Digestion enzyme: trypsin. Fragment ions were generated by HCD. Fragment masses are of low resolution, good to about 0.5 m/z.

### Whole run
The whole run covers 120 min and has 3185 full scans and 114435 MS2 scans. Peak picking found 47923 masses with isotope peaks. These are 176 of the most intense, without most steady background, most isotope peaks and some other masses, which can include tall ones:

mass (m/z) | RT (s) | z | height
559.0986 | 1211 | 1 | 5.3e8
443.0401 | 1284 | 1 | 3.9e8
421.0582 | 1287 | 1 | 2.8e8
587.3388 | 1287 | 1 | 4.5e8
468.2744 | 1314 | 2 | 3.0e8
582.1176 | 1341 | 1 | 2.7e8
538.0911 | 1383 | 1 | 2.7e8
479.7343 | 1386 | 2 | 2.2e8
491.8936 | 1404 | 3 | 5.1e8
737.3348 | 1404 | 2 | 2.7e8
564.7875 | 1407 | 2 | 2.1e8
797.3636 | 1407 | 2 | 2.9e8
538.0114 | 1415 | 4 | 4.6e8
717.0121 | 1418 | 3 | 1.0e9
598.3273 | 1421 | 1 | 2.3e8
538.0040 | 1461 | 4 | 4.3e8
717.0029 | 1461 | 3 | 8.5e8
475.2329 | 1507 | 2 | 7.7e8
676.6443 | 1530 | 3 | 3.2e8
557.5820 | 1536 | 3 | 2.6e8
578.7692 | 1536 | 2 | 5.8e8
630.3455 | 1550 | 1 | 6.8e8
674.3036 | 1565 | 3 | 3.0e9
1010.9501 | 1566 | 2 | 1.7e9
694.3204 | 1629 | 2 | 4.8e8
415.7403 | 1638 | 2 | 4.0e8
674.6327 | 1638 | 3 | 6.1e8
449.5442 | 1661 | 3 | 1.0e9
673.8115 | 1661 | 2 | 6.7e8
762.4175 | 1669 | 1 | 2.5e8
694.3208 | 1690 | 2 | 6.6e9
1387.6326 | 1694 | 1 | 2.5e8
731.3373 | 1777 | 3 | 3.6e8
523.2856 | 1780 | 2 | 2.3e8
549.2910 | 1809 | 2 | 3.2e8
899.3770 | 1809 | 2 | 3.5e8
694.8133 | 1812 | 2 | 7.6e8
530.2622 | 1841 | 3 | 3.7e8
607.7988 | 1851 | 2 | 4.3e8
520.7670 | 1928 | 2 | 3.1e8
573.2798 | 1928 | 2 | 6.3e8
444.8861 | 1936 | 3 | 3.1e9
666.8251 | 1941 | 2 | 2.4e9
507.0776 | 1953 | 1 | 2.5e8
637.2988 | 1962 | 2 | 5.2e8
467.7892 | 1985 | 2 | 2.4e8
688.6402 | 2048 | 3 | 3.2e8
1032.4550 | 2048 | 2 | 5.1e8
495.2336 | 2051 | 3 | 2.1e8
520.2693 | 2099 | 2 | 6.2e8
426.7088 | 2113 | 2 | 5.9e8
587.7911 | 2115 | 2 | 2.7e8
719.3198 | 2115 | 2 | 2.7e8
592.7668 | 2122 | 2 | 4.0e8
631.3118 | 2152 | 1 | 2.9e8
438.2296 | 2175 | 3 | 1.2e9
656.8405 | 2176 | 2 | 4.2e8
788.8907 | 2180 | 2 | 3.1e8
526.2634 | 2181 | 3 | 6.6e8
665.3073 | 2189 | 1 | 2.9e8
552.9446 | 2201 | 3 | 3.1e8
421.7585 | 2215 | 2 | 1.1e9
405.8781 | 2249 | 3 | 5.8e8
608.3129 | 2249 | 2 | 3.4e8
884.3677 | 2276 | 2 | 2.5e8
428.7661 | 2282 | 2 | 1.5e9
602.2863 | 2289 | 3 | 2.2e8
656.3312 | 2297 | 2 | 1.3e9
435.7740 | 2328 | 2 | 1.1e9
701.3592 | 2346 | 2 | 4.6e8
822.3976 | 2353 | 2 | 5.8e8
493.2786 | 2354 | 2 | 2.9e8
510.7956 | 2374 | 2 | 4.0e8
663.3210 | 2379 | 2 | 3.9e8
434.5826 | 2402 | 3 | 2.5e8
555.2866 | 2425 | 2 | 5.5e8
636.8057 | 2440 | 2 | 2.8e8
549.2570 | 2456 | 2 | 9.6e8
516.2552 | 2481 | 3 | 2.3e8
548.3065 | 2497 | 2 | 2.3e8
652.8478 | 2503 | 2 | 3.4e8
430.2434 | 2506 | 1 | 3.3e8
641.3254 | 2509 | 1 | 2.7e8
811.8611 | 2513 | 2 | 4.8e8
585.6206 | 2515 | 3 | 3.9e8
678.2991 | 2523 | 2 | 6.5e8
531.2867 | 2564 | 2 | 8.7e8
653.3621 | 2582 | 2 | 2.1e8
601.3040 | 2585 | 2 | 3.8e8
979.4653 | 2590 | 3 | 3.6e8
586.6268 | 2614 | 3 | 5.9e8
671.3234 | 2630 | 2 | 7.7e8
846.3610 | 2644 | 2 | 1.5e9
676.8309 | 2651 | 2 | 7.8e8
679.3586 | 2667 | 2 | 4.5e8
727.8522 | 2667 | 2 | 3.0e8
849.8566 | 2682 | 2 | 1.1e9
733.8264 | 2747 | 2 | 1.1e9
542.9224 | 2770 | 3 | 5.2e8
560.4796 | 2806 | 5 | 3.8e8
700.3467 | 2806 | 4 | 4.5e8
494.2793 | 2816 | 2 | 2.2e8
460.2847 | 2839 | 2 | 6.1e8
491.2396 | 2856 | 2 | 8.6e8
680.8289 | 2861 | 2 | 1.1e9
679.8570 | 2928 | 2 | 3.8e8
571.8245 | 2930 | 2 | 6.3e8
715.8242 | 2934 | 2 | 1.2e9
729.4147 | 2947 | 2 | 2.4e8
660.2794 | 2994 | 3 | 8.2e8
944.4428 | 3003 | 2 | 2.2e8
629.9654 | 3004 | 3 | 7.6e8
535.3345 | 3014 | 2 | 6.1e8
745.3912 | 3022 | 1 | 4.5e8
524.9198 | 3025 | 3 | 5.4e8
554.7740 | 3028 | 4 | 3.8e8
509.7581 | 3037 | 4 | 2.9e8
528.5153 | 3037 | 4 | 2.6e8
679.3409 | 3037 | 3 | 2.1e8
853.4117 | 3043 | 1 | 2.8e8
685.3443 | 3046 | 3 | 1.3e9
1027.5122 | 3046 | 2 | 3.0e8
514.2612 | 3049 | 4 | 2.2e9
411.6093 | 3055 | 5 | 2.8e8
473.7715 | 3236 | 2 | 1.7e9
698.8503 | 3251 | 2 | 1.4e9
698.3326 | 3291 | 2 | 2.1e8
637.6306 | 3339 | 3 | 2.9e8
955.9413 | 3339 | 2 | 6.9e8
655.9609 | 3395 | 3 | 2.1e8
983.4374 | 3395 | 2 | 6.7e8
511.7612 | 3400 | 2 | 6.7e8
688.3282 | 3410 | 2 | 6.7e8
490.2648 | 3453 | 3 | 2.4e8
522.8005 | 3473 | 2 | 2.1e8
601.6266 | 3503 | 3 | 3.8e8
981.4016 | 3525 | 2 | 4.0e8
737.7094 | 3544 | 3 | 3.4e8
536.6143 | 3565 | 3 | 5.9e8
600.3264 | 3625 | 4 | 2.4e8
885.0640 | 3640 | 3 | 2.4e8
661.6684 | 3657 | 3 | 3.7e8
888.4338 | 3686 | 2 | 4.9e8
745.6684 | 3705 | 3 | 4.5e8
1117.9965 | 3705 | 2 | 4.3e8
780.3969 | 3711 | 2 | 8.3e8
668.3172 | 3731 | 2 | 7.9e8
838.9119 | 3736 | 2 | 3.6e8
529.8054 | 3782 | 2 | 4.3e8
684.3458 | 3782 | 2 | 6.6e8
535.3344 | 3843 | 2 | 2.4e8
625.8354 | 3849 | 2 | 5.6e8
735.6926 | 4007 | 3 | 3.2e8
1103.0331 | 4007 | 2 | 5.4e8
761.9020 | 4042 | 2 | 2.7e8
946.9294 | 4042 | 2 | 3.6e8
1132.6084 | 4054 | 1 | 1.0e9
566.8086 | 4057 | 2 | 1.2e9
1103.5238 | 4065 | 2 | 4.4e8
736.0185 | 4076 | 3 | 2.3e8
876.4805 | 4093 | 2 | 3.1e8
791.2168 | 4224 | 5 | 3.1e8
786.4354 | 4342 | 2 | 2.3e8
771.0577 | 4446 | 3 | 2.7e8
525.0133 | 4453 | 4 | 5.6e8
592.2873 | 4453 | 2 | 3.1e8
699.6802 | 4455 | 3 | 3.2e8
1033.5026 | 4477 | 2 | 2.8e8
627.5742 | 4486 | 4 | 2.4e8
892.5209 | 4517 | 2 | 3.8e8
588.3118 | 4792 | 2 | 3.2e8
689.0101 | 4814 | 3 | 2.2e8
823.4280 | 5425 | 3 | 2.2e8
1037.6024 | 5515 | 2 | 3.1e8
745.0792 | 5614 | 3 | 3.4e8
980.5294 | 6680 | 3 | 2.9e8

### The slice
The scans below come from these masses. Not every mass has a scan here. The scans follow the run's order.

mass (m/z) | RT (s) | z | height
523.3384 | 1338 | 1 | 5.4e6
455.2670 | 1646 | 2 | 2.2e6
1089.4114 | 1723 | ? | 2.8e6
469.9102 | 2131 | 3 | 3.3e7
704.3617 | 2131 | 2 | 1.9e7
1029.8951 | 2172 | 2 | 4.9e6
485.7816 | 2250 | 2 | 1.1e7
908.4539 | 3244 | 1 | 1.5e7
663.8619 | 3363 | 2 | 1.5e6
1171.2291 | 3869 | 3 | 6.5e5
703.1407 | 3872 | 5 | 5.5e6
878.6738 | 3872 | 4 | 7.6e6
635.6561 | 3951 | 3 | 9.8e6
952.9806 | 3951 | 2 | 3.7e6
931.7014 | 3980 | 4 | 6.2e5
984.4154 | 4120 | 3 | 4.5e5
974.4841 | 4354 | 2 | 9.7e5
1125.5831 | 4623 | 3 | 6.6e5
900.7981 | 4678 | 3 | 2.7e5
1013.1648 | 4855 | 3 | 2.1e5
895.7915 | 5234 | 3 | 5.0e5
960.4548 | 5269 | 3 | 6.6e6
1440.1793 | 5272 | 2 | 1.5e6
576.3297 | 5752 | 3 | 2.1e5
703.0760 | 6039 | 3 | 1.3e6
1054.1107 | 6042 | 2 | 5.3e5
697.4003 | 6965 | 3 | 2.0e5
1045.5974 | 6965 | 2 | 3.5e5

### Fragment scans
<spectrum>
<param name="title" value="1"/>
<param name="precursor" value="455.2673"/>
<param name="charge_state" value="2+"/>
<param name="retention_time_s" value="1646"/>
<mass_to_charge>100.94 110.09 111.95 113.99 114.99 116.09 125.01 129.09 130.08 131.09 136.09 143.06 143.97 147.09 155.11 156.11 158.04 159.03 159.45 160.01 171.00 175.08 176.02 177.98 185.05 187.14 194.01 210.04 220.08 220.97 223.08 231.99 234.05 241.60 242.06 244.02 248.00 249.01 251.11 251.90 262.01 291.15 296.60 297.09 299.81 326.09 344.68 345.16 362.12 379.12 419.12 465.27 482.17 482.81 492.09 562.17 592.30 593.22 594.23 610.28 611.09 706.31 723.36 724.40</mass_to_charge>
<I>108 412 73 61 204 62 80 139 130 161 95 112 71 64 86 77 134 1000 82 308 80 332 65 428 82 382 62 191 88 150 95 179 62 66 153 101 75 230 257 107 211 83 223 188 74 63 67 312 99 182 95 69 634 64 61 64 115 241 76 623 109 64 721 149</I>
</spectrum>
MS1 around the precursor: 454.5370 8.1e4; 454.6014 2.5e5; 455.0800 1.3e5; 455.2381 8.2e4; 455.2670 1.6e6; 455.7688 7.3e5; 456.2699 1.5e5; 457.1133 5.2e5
Best candidate: SVIQHLGR (prob. 0.99)
Peak assignments: 110.09: H immonium | 158.04: y1-NH3 | 159.03: a2 | 175.08: y1 | 187.14: b2 | 231.99: y2 | 241.60: y4²⁺ | 345.16: y3 | 362.12: y6²⁺ | 465.27: y4-NH3 | 482.17: y4 | 593.22: y5-NH3 | 594.23: y5-NH3 M+1 | 610.28: y5 | 611.09: y5 M+1 | 706.31: y6-NH3 | 723.36: y6 | 724.40: y6 M+1

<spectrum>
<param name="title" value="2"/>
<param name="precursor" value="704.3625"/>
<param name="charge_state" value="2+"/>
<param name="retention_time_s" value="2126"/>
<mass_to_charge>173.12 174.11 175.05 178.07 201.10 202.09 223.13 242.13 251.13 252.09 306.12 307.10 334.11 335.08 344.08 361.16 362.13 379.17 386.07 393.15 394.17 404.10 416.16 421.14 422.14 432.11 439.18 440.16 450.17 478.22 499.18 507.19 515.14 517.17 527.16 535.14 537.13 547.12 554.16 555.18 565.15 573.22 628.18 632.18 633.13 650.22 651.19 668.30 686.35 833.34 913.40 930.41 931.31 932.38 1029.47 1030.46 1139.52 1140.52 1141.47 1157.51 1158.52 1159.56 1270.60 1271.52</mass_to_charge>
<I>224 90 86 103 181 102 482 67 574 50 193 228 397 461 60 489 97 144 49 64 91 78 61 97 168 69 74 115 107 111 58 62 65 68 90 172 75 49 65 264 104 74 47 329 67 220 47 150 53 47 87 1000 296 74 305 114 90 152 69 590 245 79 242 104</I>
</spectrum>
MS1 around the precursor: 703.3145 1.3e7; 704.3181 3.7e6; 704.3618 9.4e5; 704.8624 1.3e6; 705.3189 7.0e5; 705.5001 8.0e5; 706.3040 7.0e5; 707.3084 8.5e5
Best candidate: HLQVPC(+57.02)QELQR (prob. 0.99)
Peak assignments: 175.05: y1 | 223.13: a2 | 251.13: b2 | 361.16: b3-H2O | 379.17: b3 | 416.16: y3 | 450.17: a4 | 478.22: b4 | 515.14: y8²⁺ | 527.16: y4-H2O | 833.34: y6 | 913.40: y7-NH3 | 930.41: y7 | 931.31: y7 M+1 | 1029.47: y8 | 1030.46: y8 M+1 | 1139.52: y9-H2O | 1140.52: y9-NH3 | 1141.47: y9-NH3 M+1 | 1157.51: y9 | 1158.52: y9 M+1 | 1270.60: y10 | 1271.52: y10 M+1

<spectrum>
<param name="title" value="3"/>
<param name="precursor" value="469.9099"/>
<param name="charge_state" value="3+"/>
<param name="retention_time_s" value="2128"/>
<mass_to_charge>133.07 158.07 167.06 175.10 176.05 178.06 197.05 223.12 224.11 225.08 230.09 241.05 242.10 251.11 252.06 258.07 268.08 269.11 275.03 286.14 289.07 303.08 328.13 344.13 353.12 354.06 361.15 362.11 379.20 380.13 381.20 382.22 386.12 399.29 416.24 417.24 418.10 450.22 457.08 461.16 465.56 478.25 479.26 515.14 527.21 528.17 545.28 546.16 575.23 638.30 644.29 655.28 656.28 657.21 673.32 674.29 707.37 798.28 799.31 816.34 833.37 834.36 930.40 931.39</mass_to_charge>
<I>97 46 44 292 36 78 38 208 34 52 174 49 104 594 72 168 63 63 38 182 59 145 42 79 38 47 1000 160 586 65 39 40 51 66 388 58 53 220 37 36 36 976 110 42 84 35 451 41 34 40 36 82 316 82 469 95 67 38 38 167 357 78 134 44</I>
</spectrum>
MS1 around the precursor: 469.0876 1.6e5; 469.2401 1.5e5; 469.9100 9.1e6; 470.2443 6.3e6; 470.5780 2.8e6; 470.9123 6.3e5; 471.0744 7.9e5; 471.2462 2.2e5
Same neutral mass as scan 2, at another charge and at about the same time. The peaks in common include that scan's b2, b3, b4, y1, y3, y6, y7 and y8²⁺.
Best candidate: HLQVPC(+57.02)QELQR (prob. 0.99)
Peak assignments: 158.07: y1-NH3 | 175.10: y1 | 223.12: a2 | 251.11: b2 | 286.14: y2-NH3 | 303.08: y2 | 361.15: b3-H2O | 379.20: b3 | 380.13: b3 M+1 | 416.24: y3 | 450.22: a4 | 478.25: b4 | 479.26: b4 M+1 | 515.14: y8²⁺ | 527.21: y4-H2O | 528.17: y4-H2O M+1 | 545.28: y4 | 546.16: y4 M+1 | 575.23: b5 | 655.28: y5-H2O | 673.32: y5 | 674.29: y5 M+1 | 816.34: y6-NH3 | 833.37: y6 | 834.36: y6 M+1 | 930.40: y7 | 931.39: y7 M+1

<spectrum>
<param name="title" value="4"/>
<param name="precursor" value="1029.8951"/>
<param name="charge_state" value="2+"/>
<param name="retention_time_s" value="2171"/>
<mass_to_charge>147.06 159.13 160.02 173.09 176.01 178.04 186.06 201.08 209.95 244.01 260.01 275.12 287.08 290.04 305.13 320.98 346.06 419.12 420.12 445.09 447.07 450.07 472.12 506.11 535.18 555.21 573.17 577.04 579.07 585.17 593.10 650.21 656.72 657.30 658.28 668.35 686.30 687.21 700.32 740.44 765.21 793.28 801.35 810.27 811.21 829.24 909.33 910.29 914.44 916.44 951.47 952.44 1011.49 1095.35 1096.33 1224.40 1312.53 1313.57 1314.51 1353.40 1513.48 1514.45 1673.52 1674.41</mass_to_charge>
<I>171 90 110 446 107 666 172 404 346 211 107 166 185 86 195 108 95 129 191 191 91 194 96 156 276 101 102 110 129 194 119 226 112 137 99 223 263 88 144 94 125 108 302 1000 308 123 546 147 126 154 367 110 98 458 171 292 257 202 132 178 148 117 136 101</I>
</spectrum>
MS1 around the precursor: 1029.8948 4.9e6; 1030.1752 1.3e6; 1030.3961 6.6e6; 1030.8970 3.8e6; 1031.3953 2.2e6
Best candidate: VTGQC(+57.02)C(+57.02)EEWVC(+57.02)DDDSAK (prob. 0.99)
Peak assignments: 147.06: y1 | 159.13: W immonium | 173.09: a2 | 201.08: b2 | 287.08: y3-H2O | 305.13: y3 | 420.12: y4 | 535.18: y5 | 650.21: y6 | 668.35: y11-H2O²⁺ | 793.28: y7-NH3 | 810.27: y7 | 811.21: y7 M+1 | 909.33: y8 | 910.29: y8 M+1 | 1095.35: y9 | 1096.33: y9 M+1 | 1224.40: y10 | 1353.40: y11 | 1513.48: y12 | 1514.45: y12 M+1 | 1673.52: y13 | 1674.41: y13 M+1

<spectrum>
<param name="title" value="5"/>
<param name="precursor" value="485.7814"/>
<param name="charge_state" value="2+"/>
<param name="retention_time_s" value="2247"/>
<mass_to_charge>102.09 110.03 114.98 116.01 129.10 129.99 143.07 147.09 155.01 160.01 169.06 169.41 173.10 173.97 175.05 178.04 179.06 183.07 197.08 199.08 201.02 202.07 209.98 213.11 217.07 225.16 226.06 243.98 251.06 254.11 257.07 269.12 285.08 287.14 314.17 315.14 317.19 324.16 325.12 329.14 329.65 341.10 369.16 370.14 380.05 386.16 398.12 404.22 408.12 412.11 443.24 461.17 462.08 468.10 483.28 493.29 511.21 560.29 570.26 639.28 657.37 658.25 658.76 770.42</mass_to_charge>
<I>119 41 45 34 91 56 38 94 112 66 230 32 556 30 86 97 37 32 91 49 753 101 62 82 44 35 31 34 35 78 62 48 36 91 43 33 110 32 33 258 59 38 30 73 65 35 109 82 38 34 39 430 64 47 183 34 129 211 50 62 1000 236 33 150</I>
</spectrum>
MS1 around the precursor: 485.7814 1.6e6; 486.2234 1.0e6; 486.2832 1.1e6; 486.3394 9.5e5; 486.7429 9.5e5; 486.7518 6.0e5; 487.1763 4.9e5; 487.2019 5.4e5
Best candidate: AEIPVGSGIK (prob. 0.99)
Peak assignments: 129.10: y1-H2O | 147.09: y1 | 173.10: a2 | 183.07: b2-H2O | 201.02: b2 | 314.17: b3 | 317.19: y3 | 329.14: y7²⁺ | 404.22: y4 | 443.24: y5-H2O | 461.17: y5 | 462.08: y5 M+1 | 560.29: y6 | 639.28: y7-H2O | 657.37: y7 | 658.25: y7 M+1 | 770.42: y8

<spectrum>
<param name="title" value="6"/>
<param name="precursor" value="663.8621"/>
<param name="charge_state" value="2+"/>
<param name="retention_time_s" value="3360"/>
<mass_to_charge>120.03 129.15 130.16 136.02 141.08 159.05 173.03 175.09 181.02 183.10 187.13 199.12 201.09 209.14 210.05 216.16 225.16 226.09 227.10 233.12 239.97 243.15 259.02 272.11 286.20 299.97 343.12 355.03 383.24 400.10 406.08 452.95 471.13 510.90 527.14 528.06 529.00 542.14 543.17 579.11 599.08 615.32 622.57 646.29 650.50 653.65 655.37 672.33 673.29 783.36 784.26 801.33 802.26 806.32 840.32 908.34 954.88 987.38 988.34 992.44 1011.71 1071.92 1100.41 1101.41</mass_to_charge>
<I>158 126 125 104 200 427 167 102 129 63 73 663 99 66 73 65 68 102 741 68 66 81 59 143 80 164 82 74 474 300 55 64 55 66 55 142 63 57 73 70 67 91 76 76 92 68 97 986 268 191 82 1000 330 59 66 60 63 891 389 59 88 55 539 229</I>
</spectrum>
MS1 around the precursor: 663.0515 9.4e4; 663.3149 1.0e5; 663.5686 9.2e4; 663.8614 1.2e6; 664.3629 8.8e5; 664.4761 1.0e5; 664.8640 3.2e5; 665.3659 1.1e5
Best candidate: LLLWEGSGAPQR (prob. 0.99)
Peak assignments: 159.05: W immonium | 175.09: y1 | 199.12: a2 | 209.14: b2-H2O | 227.10: b2 | 286.20: y2-NH3 | 400.10: y3 | 471.13: y4 | 528.06: y5 | 529.00: y5 M+1 | 615.32: y6 | 672.33: y7 | 673.29: y7 M+1 | 783.36: y8-H2O | 784.26: y8-H2O M+1 | 801.33: y8 | 802.26: y8 M+1 | 987.38: y9 | 988.34: y9 M+1 | 1100.41: y10 | 1101.41: y10 M+1

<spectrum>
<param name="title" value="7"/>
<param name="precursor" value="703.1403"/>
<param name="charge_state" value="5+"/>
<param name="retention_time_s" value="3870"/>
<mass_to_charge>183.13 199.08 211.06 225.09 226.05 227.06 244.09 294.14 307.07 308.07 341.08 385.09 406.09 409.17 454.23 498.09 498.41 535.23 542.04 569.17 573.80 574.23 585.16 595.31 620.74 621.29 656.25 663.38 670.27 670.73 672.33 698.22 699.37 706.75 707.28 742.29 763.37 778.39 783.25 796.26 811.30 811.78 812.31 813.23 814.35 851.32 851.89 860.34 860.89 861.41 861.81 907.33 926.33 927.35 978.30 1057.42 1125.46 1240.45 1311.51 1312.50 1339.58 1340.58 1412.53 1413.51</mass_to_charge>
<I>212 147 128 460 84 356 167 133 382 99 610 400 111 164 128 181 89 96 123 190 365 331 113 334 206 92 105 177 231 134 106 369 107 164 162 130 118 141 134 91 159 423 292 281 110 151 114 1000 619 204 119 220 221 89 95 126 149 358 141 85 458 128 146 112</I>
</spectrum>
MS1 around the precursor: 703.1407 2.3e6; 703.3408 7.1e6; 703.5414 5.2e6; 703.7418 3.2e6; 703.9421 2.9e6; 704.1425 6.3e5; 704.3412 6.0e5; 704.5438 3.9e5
Best candidate: SHC(+57.02)IAEIDKDAVPENLPPLTADFAEDKEVC(+57.02)K (prob. 0.99)
Peak assignments: 225.09: b2 | 307.07: y2 | 385.09: b3 | 406.09: y3 or b7²⁺ | 454.23: y7²⁺ | 498.09: b4 | 535.23: y4 | 569.17: b5 | 573.80: y15³⁺ | 585.16: b10²⁺ | 620.74: b11²⁺ or y10²⁺ | 656.25: y11²⁺ | 663.38: y5 | 670.73: b12²⁺ | 698.22: b6 | 699.37: b6 M+1 | 706.75: y12²⁺ | 763.37: y13²⁺ | 778.39: y6 | 783.25: b14²⁺ or a7 | 811.30: b7 | 811.78: y14²⁺ | 851.32: y15-H2O²⁺ | 860.34: y15²⁺ | 907.33: y7 | 926.33: b8 | 927.35: b8 M+1 | 978.30: y8 | 1125.46: y9 | 1240.45: y10 or b11 | 1311.51: y11 | 1312.50: y11 M+1 | 1339.58: b12 | 1340.58: b12 M+1 | 1412.53: y12 | 1413.51: y12 M+1

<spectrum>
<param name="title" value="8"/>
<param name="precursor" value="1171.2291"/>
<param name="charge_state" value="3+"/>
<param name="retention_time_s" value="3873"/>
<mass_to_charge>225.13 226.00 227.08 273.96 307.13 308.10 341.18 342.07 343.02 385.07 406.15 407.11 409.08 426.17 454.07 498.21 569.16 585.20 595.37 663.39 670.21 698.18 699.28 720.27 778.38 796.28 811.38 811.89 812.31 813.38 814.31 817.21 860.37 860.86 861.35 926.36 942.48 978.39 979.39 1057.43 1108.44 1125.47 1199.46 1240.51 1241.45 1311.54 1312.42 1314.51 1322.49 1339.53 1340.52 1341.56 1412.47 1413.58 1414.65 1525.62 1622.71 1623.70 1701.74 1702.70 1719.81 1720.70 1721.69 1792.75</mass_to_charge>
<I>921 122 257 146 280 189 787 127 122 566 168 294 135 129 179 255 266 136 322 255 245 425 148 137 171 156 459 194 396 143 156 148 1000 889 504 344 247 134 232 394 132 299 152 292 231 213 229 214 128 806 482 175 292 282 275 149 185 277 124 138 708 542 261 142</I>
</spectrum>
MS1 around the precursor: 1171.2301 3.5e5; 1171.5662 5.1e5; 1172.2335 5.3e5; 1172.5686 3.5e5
The same neutral mass as scan 7, in a different charge state and at about the same time. Shared peaks include scan 7's y5, y6, y8, y9, y11, y12, y14²⁺ and y15²⁺.
Best candidate: SHC(+57.02)IAEIDKDAVPENLPPLTADFAEDKEVC(+57.02)K (prob. 0.99)
Peak assignments: 225.13: b2 | 307.13: y2 | 385.07: b3 | 406.15: y3 | 498.21: b4 | 569.16: b5 | 585.20: b10²⁺ | 663.39: y5 | 670.21: a6 or b12²⁺ | 698.18: b6 | 699.28: b6 M+1 | 778.38: y6 | 811.38: b7 | 811.89: y14²⁺ | 860.37: y15²⁺ | 926.36: b8 | 978.39: y8 | 1108.44: y9-NH3 | 1125.47: y9 | 1240.51: y10 or b11 | 1311.54: y11 | 1322.49: b12-NH3 | 1339.53: b12 | 1340.52: b12 M+1 | 1412.47: y12 | 1413.58: y12 M+1 | 1525.62: y13 | 1622.71: y14 | 1701.74: y15-H2O | 1702.70: y15-H2O M+1 | 1719.81: y15 | 1720.70: y15 M+1 | 1792.75: b16

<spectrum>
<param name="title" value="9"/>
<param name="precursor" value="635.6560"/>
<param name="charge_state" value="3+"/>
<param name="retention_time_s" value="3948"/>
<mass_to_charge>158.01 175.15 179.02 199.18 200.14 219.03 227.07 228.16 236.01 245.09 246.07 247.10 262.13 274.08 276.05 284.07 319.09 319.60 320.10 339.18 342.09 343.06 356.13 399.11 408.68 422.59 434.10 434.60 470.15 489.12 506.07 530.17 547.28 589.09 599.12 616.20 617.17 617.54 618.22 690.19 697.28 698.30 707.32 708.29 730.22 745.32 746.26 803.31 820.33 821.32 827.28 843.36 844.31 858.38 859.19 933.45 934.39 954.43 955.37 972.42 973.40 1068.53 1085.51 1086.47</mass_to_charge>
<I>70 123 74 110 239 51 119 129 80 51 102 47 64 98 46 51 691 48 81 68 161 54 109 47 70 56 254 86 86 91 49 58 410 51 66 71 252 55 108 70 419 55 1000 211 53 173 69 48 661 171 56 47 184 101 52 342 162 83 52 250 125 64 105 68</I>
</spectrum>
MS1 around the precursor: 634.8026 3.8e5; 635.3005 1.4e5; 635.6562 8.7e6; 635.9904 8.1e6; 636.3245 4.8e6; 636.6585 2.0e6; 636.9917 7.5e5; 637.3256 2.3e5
Best candidate: NLKPEDFQLLC(+57.02)LDGSR (prob. 0.99)
Peak assignments: 158.01: y1-NH3 | 175.15: y1 | 200.14: a2 | 227.07: b4²⁺ | 228.16: b2 | 245.09: y2-NH3 | 262.13: y2 | 274.08: y5²⁺ | 319.09: y3 | 339.18: b3-NH3 | 356.13: b3 | 434.10: y4 | 530.17: y5-NH3 | 547.28: y5 | 690.19: y6-NH3 | 697.28: b6 | 698.30: b6 M+1 | 707.32: y6 | 708.29: y6 M+1 | 803.31: y7-NH3 | 820.33: y7 | 821.32: y7 M+1 | 827.28: b7-NH3 | 844.31: b7 | 933.45: y8 | 934.39: y8 M+1 | 954.43: b8-H2O | 972.42: b8 | 973.40: b8 M+1 | 1068.53: b9-NH3 | 1085.51: b9 | 1086.47: b9 M+1

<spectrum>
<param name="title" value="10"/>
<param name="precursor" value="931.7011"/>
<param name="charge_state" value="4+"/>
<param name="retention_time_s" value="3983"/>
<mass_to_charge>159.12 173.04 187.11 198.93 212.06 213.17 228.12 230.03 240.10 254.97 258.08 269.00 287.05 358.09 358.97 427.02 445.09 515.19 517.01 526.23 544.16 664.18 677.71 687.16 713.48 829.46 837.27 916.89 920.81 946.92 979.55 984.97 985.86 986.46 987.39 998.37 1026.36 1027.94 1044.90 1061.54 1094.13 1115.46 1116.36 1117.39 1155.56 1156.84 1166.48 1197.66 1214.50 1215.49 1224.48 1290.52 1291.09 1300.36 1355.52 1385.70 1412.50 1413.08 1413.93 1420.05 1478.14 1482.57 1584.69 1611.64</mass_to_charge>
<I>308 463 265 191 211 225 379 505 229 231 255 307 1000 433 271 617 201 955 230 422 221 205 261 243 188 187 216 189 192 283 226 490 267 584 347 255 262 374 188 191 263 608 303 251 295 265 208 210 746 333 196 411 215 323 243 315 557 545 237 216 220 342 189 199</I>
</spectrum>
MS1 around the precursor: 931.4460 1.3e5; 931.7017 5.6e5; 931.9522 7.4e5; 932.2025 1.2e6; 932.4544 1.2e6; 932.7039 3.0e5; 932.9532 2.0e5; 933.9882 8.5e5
Best candidate: (+43.01)-EGGASVVQEPELEGSRQELDVEKVEGELGDGPDVK (prob. 0.40)
Peak assignments: 173.04: b1 | 212.06: b2-H2O | 228.12: y2-H2O | 230.03: b2 | 258.08: y5²⁺ | 269.00: b3-H2O | 287.05: b3 | 358.09: b4 | 445.09: b5 | 515.19: y5 | 526.23: b6-H2O | 544.16: b6 | 687.16: y7 | 713.48: b14²⁺ | 986.46: y10 | 987.39: y10 M+1 | 1094.13: y30³⁺ | 1115.46: y11 | 1116.36: y11 M+1 | 1214.50: y12 | 1215.49: y12 M+1 | 1291.09: y24-NH3²⁺ or y24-H2O²⁺ | 1412.50: y26²⁺

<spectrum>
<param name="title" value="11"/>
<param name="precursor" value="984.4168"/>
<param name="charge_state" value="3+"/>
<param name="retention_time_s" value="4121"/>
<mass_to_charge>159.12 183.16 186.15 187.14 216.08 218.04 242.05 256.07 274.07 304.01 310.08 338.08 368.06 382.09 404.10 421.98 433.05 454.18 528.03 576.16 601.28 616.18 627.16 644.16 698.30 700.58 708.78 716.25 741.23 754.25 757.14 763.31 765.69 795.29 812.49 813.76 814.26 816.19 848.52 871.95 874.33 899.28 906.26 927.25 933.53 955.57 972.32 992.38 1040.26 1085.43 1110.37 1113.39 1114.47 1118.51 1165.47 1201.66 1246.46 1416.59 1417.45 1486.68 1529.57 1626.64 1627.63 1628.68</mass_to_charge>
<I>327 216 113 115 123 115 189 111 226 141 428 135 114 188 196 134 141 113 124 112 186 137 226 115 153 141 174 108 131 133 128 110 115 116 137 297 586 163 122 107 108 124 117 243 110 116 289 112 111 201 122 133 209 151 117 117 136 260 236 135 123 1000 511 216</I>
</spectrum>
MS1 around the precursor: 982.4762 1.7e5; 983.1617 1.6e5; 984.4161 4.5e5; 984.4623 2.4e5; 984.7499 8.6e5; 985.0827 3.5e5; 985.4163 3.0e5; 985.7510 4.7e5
Best candidate: (+43.01)-MYC(+57.02)GADGEWLVPIGNC(+57.02)LC(+57.02)NAGHEER (prob. 0.85)
Peak assignments: 159.12: W immonium | 304.01: y2 | 310.08: a2 | 338.08: b2 | 433.05: y3 | 576.16: y15³⁺ | 627.16: y5 | 698.30: y6 | 708.78: y12²⁺ | 741.23: b6 | 765.69: y13²⁺ | 795.29: y7-NH3 | 814.26: y14²⁺ | 899.28: a8 | 927.25: b8 | 972.32: y8 | 1085.43: y9 | 1113.39: b9 | 1118.51: b19-H2O²⁺ | 1416.59: y12 | 1417.45: y12 M+1 | 1529.57: y13 | 1626.64: y14 | 1627.63: y14 M+1

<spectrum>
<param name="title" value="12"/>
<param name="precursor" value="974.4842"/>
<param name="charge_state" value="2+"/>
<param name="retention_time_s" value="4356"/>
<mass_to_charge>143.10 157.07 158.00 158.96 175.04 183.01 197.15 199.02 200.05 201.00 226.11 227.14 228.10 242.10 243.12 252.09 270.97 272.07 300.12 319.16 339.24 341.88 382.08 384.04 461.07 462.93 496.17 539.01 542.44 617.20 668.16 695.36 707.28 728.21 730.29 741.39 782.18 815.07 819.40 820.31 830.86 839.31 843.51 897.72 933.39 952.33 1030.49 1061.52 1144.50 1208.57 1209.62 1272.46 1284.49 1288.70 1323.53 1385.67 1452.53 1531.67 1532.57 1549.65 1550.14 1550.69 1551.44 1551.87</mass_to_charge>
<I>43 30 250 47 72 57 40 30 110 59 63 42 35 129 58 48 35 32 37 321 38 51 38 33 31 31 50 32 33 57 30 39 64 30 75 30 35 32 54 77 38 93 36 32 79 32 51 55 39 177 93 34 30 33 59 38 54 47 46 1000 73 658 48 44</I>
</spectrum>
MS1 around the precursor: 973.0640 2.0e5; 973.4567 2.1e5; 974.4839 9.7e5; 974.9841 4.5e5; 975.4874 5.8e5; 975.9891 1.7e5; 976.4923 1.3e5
Against scan 9, this peptide measures about 43.01 Da heavier. Shared peaks include scan 9's y1, y3, y6, y7 and y8. Moved by the same mass: that scan's b2 to 270.97.
Best candidate: (+43.01)-NLKPEDFQLLC(+57.02)LDGSR (prob. 0.90)
Peak assignments: 157.07: y1-H2O | 158.00: b1 | 175.04: y1 | 270.97: b2 | 319.16: y3 | 382.08: b3-NH3 | 496.17: b4 | 707.28: y6 | 820.31: y7 | 839.31: y14²⁺ | 933.39: y8 | 1061.52: y9 | 1208.57: y10 | 1209.62: y10 M+1 | 1323.53: y11 | 1452.53: y12 | 1531.67: y13-H2O | 1549.65: y13

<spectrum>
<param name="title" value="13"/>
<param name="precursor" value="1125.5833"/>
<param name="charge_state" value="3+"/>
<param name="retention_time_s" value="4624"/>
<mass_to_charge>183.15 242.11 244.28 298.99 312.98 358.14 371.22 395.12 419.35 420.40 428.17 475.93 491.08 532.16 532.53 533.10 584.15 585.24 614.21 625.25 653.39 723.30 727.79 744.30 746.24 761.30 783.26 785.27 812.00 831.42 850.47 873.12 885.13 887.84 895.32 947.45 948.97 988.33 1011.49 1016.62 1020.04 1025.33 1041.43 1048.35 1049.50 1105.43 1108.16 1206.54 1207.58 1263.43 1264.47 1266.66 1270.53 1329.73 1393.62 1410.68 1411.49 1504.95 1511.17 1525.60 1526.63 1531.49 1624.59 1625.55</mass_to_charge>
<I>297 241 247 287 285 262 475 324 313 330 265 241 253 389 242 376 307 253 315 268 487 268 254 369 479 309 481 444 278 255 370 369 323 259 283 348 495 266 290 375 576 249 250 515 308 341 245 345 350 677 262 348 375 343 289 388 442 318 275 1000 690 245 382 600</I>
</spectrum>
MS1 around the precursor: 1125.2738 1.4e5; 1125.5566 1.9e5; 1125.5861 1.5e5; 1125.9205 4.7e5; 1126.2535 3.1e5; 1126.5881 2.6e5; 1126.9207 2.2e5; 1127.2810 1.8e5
Best candidate: IKANLLSPFGKNPELQVDFGTGTGEGGDIPFR (prob. 0.99)
Peak assignments: 242.11: b2 | 312.98: b3 | 419.35: b8²⁺ or y3 | 532.16: y4 | 625.25: a6 | 653.39: b6 | 723.30: b7-NH3 | 761.30: y7 | 812.00: b15²⁺ | 947.45: y9 | 1041.43: b10 | 1048.35: y10 | 1049.50: y10 M+1 | 1105.43: y11 | 1206.54: y12 | 1263.43: y13 | 1264.47: y13 M+1 | 1393.62: y14-NH3 | 1410.68: y14 | 1525.60: y15 | 1526.63: y15 M+1 | 1531.49: y29²⁺ | 1624.59: y16

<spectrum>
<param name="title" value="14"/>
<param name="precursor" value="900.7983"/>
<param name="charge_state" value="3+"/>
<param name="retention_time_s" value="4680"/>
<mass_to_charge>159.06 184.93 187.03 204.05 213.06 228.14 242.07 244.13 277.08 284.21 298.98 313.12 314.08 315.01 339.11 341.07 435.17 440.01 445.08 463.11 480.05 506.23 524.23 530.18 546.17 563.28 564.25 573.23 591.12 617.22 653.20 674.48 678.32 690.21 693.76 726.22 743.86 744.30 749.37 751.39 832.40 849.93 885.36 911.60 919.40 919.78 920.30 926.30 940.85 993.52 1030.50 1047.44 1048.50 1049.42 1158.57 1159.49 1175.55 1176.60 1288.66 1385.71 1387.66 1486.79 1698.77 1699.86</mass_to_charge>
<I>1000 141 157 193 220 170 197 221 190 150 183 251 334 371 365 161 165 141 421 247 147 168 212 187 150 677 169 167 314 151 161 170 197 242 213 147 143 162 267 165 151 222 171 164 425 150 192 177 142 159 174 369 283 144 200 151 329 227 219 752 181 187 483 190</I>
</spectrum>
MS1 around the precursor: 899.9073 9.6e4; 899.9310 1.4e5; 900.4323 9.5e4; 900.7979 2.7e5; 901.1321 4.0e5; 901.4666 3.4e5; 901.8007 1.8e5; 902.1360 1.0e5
Best candidate: EFWQVLQAPDTPLQQGIADYRPK (prob. 0.99)
Peak assignments: 159.06: W immonium | 244.13: y2 | 277.08: b2 | 435.17: a3 | 445.08: b3-H2O | 463.11: b3 | 524.23: y9²⁺ | 563.28: y4 | 564.25: y4 M+1 | 573.23: b4-H2O | 591.12: b4 | 678.32: y5 | 690.21: b5 | 693.76: y12²⁺ | 744.30: y13²⁺ | 749.37: y6 | 849.93: y15²⁺ | 885.36: y16²⁺ | 919.40: y8 | 919.78: b16²⁺ | 1030.50: y9-NH3 | 1047.44: y9 | 1048.50: y9 M+1 | 1158.57: y10-NH3 | 1159.49: y10-NH3 M+1 | 1175.55: y10 | 1176.60: y10 M+1 | 1288.66: y11 | 1385.71: y12 | 1486.79: y13 | 1698.77: y15 | 1699.86: y15 M+1

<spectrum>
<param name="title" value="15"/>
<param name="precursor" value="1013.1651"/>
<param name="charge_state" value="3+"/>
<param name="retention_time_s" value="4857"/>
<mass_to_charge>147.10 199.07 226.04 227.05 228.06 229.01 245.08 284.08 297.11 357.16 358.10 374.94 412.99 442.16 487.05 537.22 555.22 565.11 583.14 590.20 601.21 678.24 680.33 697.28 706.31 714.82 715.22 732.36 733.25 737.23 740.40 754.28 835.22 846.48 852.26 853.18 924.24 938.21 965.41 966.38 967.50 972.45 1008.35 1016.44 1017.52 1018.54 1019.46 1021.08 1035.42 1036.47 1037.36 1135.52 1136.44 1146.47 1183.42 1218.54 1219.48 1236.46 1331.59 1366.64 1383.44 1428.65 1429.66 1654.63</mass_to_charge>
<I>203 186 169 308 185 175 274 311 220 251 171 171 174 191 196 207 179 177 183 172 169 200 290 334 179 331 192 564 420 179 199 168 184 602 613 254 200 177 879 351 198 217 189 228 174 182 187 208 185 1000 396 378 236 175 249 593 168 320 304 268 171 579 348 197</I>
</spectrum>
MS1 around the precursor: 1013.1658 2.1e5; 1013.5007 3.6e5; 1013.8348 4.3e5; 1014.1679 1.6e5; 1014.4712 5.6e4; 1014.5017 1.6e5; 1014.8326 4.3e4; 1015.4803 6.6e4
Best candidate: ALDENGHDLAVTFPEPGEEGLNPFLEVK (prob. 0.99)
Peak assignments: 147.10: y1 | 357.16: y3-H2O | 583.14: b6-NH3 | 714.82: y13²⁺ | 732.36: y6 | 737.23: b7 | 835.22: b8-NH3 | 846.48: y7 | 852.26: b8 | 853.18: b8 M+1 | 965.41: b9 | 966.38: b9 M+1 | 1016.44: y9 | 1017.52: y9 M+1 | 1019.46: b10-NH3 | 1036.47: b10 | 1037.36: b10 M+1 | 1135.52: b11 | 1136.44: b11 M+1 | 1218.54: b12-H2O | 1236.46: b12 | 1331.59: y12 | 1366.64: b13-NH3 | 1428.65: y13 | 1429.66: y13 M+1 | 1654.63: y15

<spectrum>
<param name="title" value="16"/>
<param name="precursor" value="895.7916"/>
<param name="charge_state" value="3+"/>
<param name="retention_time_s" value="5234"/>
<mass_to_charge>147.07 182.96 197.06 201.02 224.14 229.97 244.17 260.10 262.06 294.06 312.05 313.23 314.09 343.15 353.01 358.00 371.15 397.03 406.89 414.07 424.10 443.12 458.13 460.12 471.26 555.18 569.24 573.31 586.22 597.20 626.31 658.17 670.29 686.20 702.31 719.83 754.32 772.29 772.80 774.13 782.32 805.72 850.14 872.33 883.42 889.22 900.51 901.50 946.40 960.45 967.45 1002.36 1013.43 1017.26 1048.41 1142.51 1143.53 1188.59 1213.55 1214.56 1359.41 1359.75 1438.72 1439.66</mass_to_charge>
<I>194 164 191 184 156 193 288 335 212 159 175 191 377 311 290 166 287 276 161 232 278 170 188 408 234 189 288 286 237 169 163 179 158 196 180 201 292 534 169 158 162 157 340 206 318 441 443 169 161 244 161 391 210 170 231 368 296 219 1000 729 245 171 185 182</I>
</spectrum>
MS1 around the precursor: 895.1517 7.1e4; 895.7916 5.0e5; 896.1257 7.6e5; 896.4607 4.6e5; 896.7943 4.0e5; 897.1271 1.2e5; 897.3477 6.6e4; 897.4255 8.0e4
Best candidate: (+43.01)-KLEGDSTDLNDQIAELQAQIAELK (prob. 0.85)
Peak assignments: 147.07: y1 | 260.10: y2 | 294.06: b5²⁺ | 371.15: y3-H2O | 397.03: b3-NH3 | 414.07: b3 | 443.12: y4-NH3 or a4 | 460.12: y4 | 471.26: b4 | 573.31: y5 | 586.22: b5 | 754.32: y7-H2O | 772.29: y7 | 772.80: b14²⁺ | 774.13: b7 | 872.33: b8-NH3 | 889.22: b8 | 900.51: y8 | 901.50: y8 M+1 | 1002.36: b9 | 1013.43: y9 | 1048.41: b19-NH3²⁺ or b19-H2O²⁺ | 1142.51: y10 | 1143.53: y10 M+1 | 1213.55: y11 | 1214.56: y11 M+1 | 1359.41: b12

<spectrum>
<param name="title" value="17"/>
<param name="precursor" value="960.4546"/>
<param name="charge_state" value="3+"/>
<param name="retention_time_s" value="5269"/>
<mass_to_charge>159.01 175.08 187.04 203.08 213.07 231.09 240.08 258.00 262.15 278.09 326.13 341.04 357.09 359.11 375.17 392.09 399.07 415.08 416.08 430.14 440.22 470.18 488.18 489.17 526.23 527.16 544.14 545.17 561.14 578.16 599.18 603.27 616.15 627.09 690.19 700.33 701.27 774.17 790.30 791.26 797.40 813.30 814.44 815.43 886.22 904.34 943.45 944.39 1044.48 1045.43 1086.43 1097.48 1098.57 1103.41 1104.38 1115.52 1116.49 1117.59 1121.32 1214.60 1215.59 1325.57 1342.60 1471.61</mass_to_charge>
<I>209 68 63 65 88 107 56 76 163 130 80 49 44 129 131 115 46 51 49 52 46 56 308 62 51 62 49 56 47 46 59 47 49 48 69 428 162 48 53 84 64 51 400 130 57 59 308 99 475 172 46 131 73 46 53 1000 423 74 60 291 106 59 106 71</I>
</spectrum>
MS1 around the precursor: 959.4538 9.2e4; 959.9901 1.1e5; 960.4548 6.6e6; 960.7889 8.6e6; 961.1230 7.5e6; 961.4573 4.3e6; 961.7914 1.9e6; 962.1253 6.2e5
Best candidate: YNNWETIEAWTEQVATENPDLISR (prob. 0.99)
Peak assignments: 159.01: W immonium | 175.08: y1 | 262.15: y2 | 278.09: b2 | 357.09: y3-H2O | 375.17: y3 | 392.09: b3 | 470.18: y4-H2O | 488.18: y4 | 489.17: y4 M+1 | 561.14: b4-NH3 | 578.16: b4 | 603.27: y5 | 690.19: b5-NH3 | 700.33: y6 | 701.27: y6 M+1 | 790.30: b6-H2O | 791.26: b6-NH3 | 797.40: y7-NH3 | 814.44: y7 | 815.43: y7 M+1 | 904.34: b7-NH3 | 943.45: y8 | 944.39: y8 M+1 | 1044.48: y9 | 1045.43: y9 M+1 | 1097.48: y10-H2O | 1103.41: b9-H2O | 1104.38: b9-NH3 | 1115.52: y10 | 1116.49: y10 M+1 | 1121.32: b9 | 1214.60: y11 | 1215.59: y11 M+1 | 1342.60: y12 | 1471.61: y13

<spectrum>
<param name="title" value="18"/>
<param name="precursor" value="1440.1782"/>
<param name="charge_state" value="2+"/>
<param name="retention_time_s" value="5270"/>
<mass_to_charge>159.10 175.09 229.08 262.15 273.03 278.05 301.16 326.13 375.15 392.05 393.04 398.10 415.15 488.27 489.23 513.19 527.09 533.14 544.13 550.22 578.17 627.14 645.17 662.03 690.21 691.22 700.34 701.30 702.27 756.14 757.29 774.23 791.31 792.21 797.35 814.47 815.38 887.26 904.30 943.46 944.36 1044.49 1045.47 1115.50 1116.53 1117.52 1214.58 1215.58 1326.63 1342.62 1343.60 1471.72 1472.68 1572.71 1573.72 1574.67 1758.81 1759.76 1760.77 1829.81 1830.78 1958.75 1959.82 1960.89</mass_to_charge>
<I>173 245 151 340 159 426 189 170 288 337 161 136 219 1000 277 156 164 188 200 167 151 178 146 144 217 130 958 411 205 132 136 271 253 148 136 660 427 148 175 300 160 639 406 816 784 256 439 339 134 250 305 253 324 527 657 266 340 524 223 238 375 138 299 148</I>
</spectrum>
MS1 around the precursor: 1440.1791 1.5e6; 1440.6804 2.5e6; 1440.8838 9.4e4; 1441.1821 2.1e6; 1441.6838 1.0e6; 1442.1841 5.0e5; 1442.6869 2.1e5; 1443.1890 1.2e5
Same neutral mass as scan 17, in a different charge state and at about the same time. Shared peaks include that scan's y6, y7, y8, y9, y10, y11, y12 and y13.
Best candidate: YNNWETIEAWTEQVATENPDLISR (prob. 0.99)
Peak assignments: 159.10: W immonium | 175.09: y1 | 262.15: y2 | 278.05: b2 | 375.15: y3 | 392.05: b3 | 488.27: y4 | 489.23: y4 M+1 | 550.22: a4 | 578.17: b4 | 690.21: b5-NH3 | 700.34: y6 | 701.30: y6 M+1 | 791.31: b6-NH3 | 792.21: b6-NH3 M+1 | 797.35: y7-NH3 | 814.47: y7 | 815.38: y7 M+1 | 904.30: b7-NH3 | 943.46: y8 | 944.36: y8 M+1 | 1044.49: y9 | 1045.47: y9 M+1 | 1115.50: y10 | 1214.58: y11 | 1215.58: y11 M+1 | 1342.62: y12 | 1471.72: y13 | 1572.71: y14 | 1758.81: y15 | 1829.81: y16 | 1958.75: y17

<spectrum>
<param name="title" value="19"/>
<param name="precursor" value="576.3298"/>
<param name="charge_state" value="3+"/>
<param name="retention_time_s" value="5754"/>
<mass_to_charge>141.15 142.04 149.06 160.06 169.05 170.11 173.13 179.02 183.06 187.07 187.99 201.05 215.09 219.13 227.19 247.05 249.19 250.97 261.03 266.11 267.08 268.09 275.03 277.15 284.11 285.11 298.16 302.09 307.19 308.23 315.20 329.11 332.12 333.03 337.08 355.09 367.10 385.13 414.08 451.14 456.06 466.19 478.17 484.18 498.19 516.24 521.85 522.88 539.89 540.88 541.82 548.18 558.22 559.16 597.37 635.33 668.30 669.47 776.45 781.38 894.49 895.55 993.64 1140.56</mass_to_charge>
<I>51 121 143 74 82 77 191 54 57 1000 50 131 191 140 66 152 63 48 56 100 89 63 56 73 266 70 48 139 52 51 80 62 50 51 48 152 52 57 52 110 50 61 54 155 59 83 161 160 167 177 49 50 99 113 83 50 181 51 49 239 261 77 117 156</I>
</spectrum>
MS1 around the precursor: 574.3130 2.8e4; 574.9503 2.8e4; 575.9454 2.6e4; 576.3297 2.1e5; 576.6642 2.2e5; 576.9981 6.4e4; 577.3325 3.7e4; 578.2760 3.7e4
Best candidate: DVSLTAFVLIALHEAK (prob. 0.99)
Peak assignments: 187.07: a2 | 201.05: y2-NH3 | 215.09: b2 | 284.11: b3-H2O | 302.09: b3 | 329.11: y3-H2O | 466.19: y4-H2O | 484.18: y4 | 498.19: b5-H2O | 516.24: b5 | 597.37: y5 | 668.30: y6 | 669.47: y6 M+1 | 781.38: y7 | 894.49: y8 | 895.55: y8 M+1 | 993.64: y9 | 1140.56: y10

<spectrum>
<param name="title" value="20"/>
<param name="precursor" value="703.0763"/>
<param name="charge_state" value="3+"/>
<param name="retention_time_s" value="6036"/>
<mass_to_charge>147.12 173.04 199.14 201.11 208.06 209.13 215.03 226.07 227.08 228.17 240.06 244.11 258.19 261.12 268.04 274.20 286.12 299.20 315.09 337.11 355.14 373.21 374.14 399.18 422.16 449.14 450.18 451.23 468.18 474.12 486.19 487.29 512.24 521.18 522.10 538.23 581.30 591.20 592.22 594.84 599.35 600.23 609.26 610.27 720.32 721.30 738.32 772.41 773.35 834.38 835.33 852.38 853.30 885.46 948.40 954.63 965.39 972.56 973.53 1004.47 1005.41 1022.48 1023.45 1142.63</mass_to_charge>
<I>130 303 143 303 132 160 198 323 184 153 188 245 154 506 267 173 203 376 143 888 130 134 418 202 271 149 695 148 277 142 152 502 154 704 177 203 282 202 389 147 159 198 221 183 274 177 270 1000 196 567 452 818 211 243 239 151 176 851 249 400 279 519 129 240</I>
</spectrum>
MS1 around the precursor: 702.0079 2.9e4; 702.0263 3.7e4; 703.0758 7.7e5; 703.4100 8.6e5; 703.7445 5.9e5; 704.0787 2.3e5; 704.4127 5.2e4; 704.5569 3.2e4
Best candidate: QPQLAAENLGISLATLLLNK (prob. 0.99)
Peak assignments: 147.12: y1 | 208.06: b2-H2O | 226.07: b2 | 244.11: y2-NH3 or y4²⁺ | 261.12: y2 | 337.11: b3-NH3 | 374.14: y3 | 449.14: b4-H2O | 450.18: b4-NH3 | 451.23: b4-NH3 M+1 | 487.29: y4 | 512.24: b10²⁺ | 538.23: b5 | 581.30: a6 | 591.20: b6-H2O | 592.22: b6-NH3 | 600.23: y5 | 609.26: b6 | 720.32: b7-H2O | 738.32: b7 | 772.41: y7 | 773.35: y7 M+1 | 834.38: b8-H2O | 852.38: b8 | 853.30: b8 M+1 | 885.46: y8 | 948.40: b9-NH3 | 965.39: b9 | 972.56: y9 | 973.53: y9 M+1 | 1004.47: b10-H2O | 1005.41: b10-H2O M+1 | 1022.48: b10 | 1023.45: b10 M+1 | 1142.63: y11

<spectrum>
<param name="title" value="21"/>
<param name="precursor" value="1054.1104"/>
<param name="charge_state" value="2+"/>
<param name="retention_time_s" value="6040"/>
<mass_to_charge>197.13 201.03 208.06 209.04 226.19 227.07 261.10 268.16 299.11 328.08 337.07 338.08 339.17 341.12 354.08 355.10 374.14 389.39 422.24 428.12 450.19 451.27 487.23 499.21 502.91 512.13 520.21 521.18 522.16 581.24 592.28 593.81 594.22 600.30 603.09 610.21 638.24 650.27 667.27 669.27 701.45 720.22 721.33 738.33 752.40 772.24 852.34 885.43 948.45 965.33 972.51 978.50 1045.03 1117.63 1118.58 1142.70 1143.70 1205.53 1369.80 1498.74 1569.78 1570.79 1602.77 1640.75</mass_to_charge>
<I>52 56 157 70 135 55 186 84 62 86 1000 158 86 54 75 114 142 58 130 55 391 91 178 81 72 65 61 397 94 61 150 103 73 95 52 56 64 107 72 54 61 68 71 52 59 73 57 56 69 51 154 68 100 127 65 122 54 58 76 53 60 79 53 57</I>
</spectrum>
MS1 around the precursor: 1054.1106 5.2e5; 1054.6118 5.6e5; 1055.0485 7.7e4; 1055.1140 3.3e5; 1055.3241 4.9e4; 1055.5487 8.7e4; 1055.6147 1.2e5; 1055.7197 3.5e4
The same neutral mass as scan 20, in a different charge state and at about the same time. The peaks in common include scan 20's b9, y2, y3, y4, y5, y8, y9 and y11.
Best candidate: QPQLAAENLGISLATLLLNK (prob. 0.99)
Peak assignments: 208.06: b2-H2O | 226.19: b2 | 261.10: y2 | 337.07: b3-NH3 | 354.08: b3 | 374.14: y3 | 450.19: b4-NH3 | 451.27: b4-NH3 M+1 | 487.23: y4 | 520.21: b5-H2O | 521.18: b5-NH3 | 522.16: b5-NH3 M+1 | 581.24: a6 | 592.28: b6-NH3 | 600.30: y5 | 701.45: y6 | 720.22: b7-H2O | 721.33: b7-NH3 | 738.33: b7 | 852.34: b8 | 885.43: y8 | 948.45: b9-NH3 | 965.33: b9 | 972.51: y9 | 1045.03: prec-H2O²⁺ | 1117.63: b11-H2O | 1142.70: y11 | 1143.70: y11 M+1 | 1205.53: b12-NH3 | 1369.80: y13 | 1498.74: y14 | 1569.78: y15 | 1602.77: b16-H2O | 1640.75: y16

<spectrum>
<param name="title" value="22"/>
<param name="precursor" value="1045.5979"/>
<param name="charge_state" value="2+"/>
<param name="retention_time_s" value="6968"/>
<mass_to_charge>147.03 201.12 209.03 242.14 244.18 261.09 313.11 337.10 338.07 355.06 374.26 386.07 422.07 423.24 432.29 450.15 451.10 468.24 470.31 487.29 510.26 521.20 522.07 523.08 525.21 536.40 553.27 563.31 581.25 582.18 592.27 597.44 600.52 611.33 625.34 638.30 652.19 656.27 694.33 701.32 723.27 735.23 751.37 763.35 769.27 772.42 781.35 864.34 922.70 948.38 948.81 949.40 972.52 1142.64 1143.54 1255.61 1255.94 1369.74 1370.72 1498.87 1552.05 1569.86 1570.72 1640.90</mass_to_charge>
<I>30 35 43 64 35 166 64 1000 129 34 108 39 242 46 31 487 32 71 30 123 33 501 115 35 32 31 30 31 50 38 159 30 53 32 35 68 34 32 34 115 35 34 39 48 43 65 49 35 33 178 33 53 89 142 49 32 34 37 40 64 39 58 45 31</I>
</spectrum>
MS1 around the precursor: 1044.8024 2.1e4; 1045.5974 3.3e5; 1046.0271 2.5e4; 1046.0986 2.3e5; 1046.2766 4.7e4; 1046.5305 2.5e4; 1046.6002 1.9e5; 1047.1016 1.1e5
Against scan 21, this peptide measures about 17.03 Da lighter. Shared peaks include that scan's y4, y6, y9, y11, y13, y14, y15 and y16. Moved by the same mass: that scan's b2 to 209.03, b3 to 337.10, b9 to 948.38.
Best candidate: (-17.03)-QPQLAAENLGISLATLLLNK (prob. 0.99)
Peak assignments: 147.03: y1 | 209.03: b2 | 261.09: y2 | 337.10: b3 | 374.26: y3 | 422.07: a4 | 432.29: b4-H2O | 450.15: b4 | 451.10: b4 M+1 | 470.31: y4-NH3 | 487.29: y4 | 521.20: b5 | 522.07: b5 M+1 | 592.27: b6 | 701.32: y6 | 772.42: y7 | 948.38: b9 | 972.52: y9 | 1142.64: y11 | 1143.54: y11 M+1 | 1369.74: y13 | 1370.72: y13 M+1 | 1498.87: y14 | 1569.86: y15 | 1570.72: y15 M+1 | 1640.90: y16

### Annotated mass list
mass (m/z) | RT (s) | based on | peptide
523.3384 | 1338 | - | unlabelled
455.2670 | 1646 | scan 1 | SVIQHLGR
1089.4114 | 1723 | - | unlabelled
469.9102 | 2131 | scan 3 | HLQVPC(+57.02)QELQR
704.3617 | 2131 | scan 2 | HLQVPC(+57.02)QELQR
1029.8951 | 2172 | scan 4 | VTGQC(+57.02)C(+57.02)EEWVC(+57.02)DDDSAK
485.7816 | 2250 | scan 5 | AEIPVGSGIK
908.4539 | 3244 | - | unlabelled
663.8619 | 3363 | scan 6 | LLLWEGSGAPQR
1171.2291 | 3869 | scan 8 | SHC(+57.02)IAEIDKDAVPENLPPLTADFAEDKEVC(+57.02)K
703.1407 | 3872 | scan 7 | SHC(+57.02)IAEIDKDAVPENLPPLTADFAEDKEVC(+57.02)K
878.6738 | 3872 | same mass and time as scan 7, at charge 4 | SHC(+57.02)IAEIDKDAVPENLPPLTADFAEDKEVC(+57.02)K
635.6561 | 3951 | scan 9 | NLKPEDFQLLC(+57.02)LDGSR
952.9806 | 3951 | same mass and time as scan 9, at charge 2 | NLKPEDFQLLC(+57.02)LDGSR
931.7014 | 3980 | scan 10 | (+43.01)-EGGASVVQEPELEGSRQELDVEKVEGELGDGPDVK (only a guess)
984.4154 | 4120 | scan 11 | (+43.01)-MYC(+57.02)GADGEWLVPIGNC(+57.02)LC(+57.02)NAGHEER
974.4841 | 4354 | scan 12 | (+43.01)-NLKPEDFQLLC(+57.02)LDGSR
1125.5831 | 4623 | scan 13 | IKANLLSPFGKNPELQVDFGTGTGEGGDIPFR
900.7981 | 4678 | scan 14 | EFWQVLQAPDTPLQQGIADYRPK
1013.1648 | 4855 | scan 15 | ALDENGHDLAVTFPEPGEEGLNPFLEVK
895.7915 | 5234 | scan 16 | (+43.01)-KLEGDSTDLNDQIAELQAQIAELK
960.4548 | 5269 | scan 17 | YNNWETIEAWTEQVATENPDLISR
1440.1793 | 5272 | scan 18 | YNNWETIEAWTEQVATENPDLISR
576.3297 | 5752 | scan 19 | DVSLTAFVLIALHEAK
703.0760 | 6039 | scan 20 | QPQLAAENLGISLATLLLNK
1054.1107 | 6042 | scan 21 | QPQLAAENLGISLATLLLNK
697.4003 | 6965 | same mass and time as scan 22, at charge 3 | (-17.03)-QPQLAAENLGISLATLLLNK
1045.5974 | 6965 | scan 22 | (-17.03)-QPQLAAENLGISLATLLLNK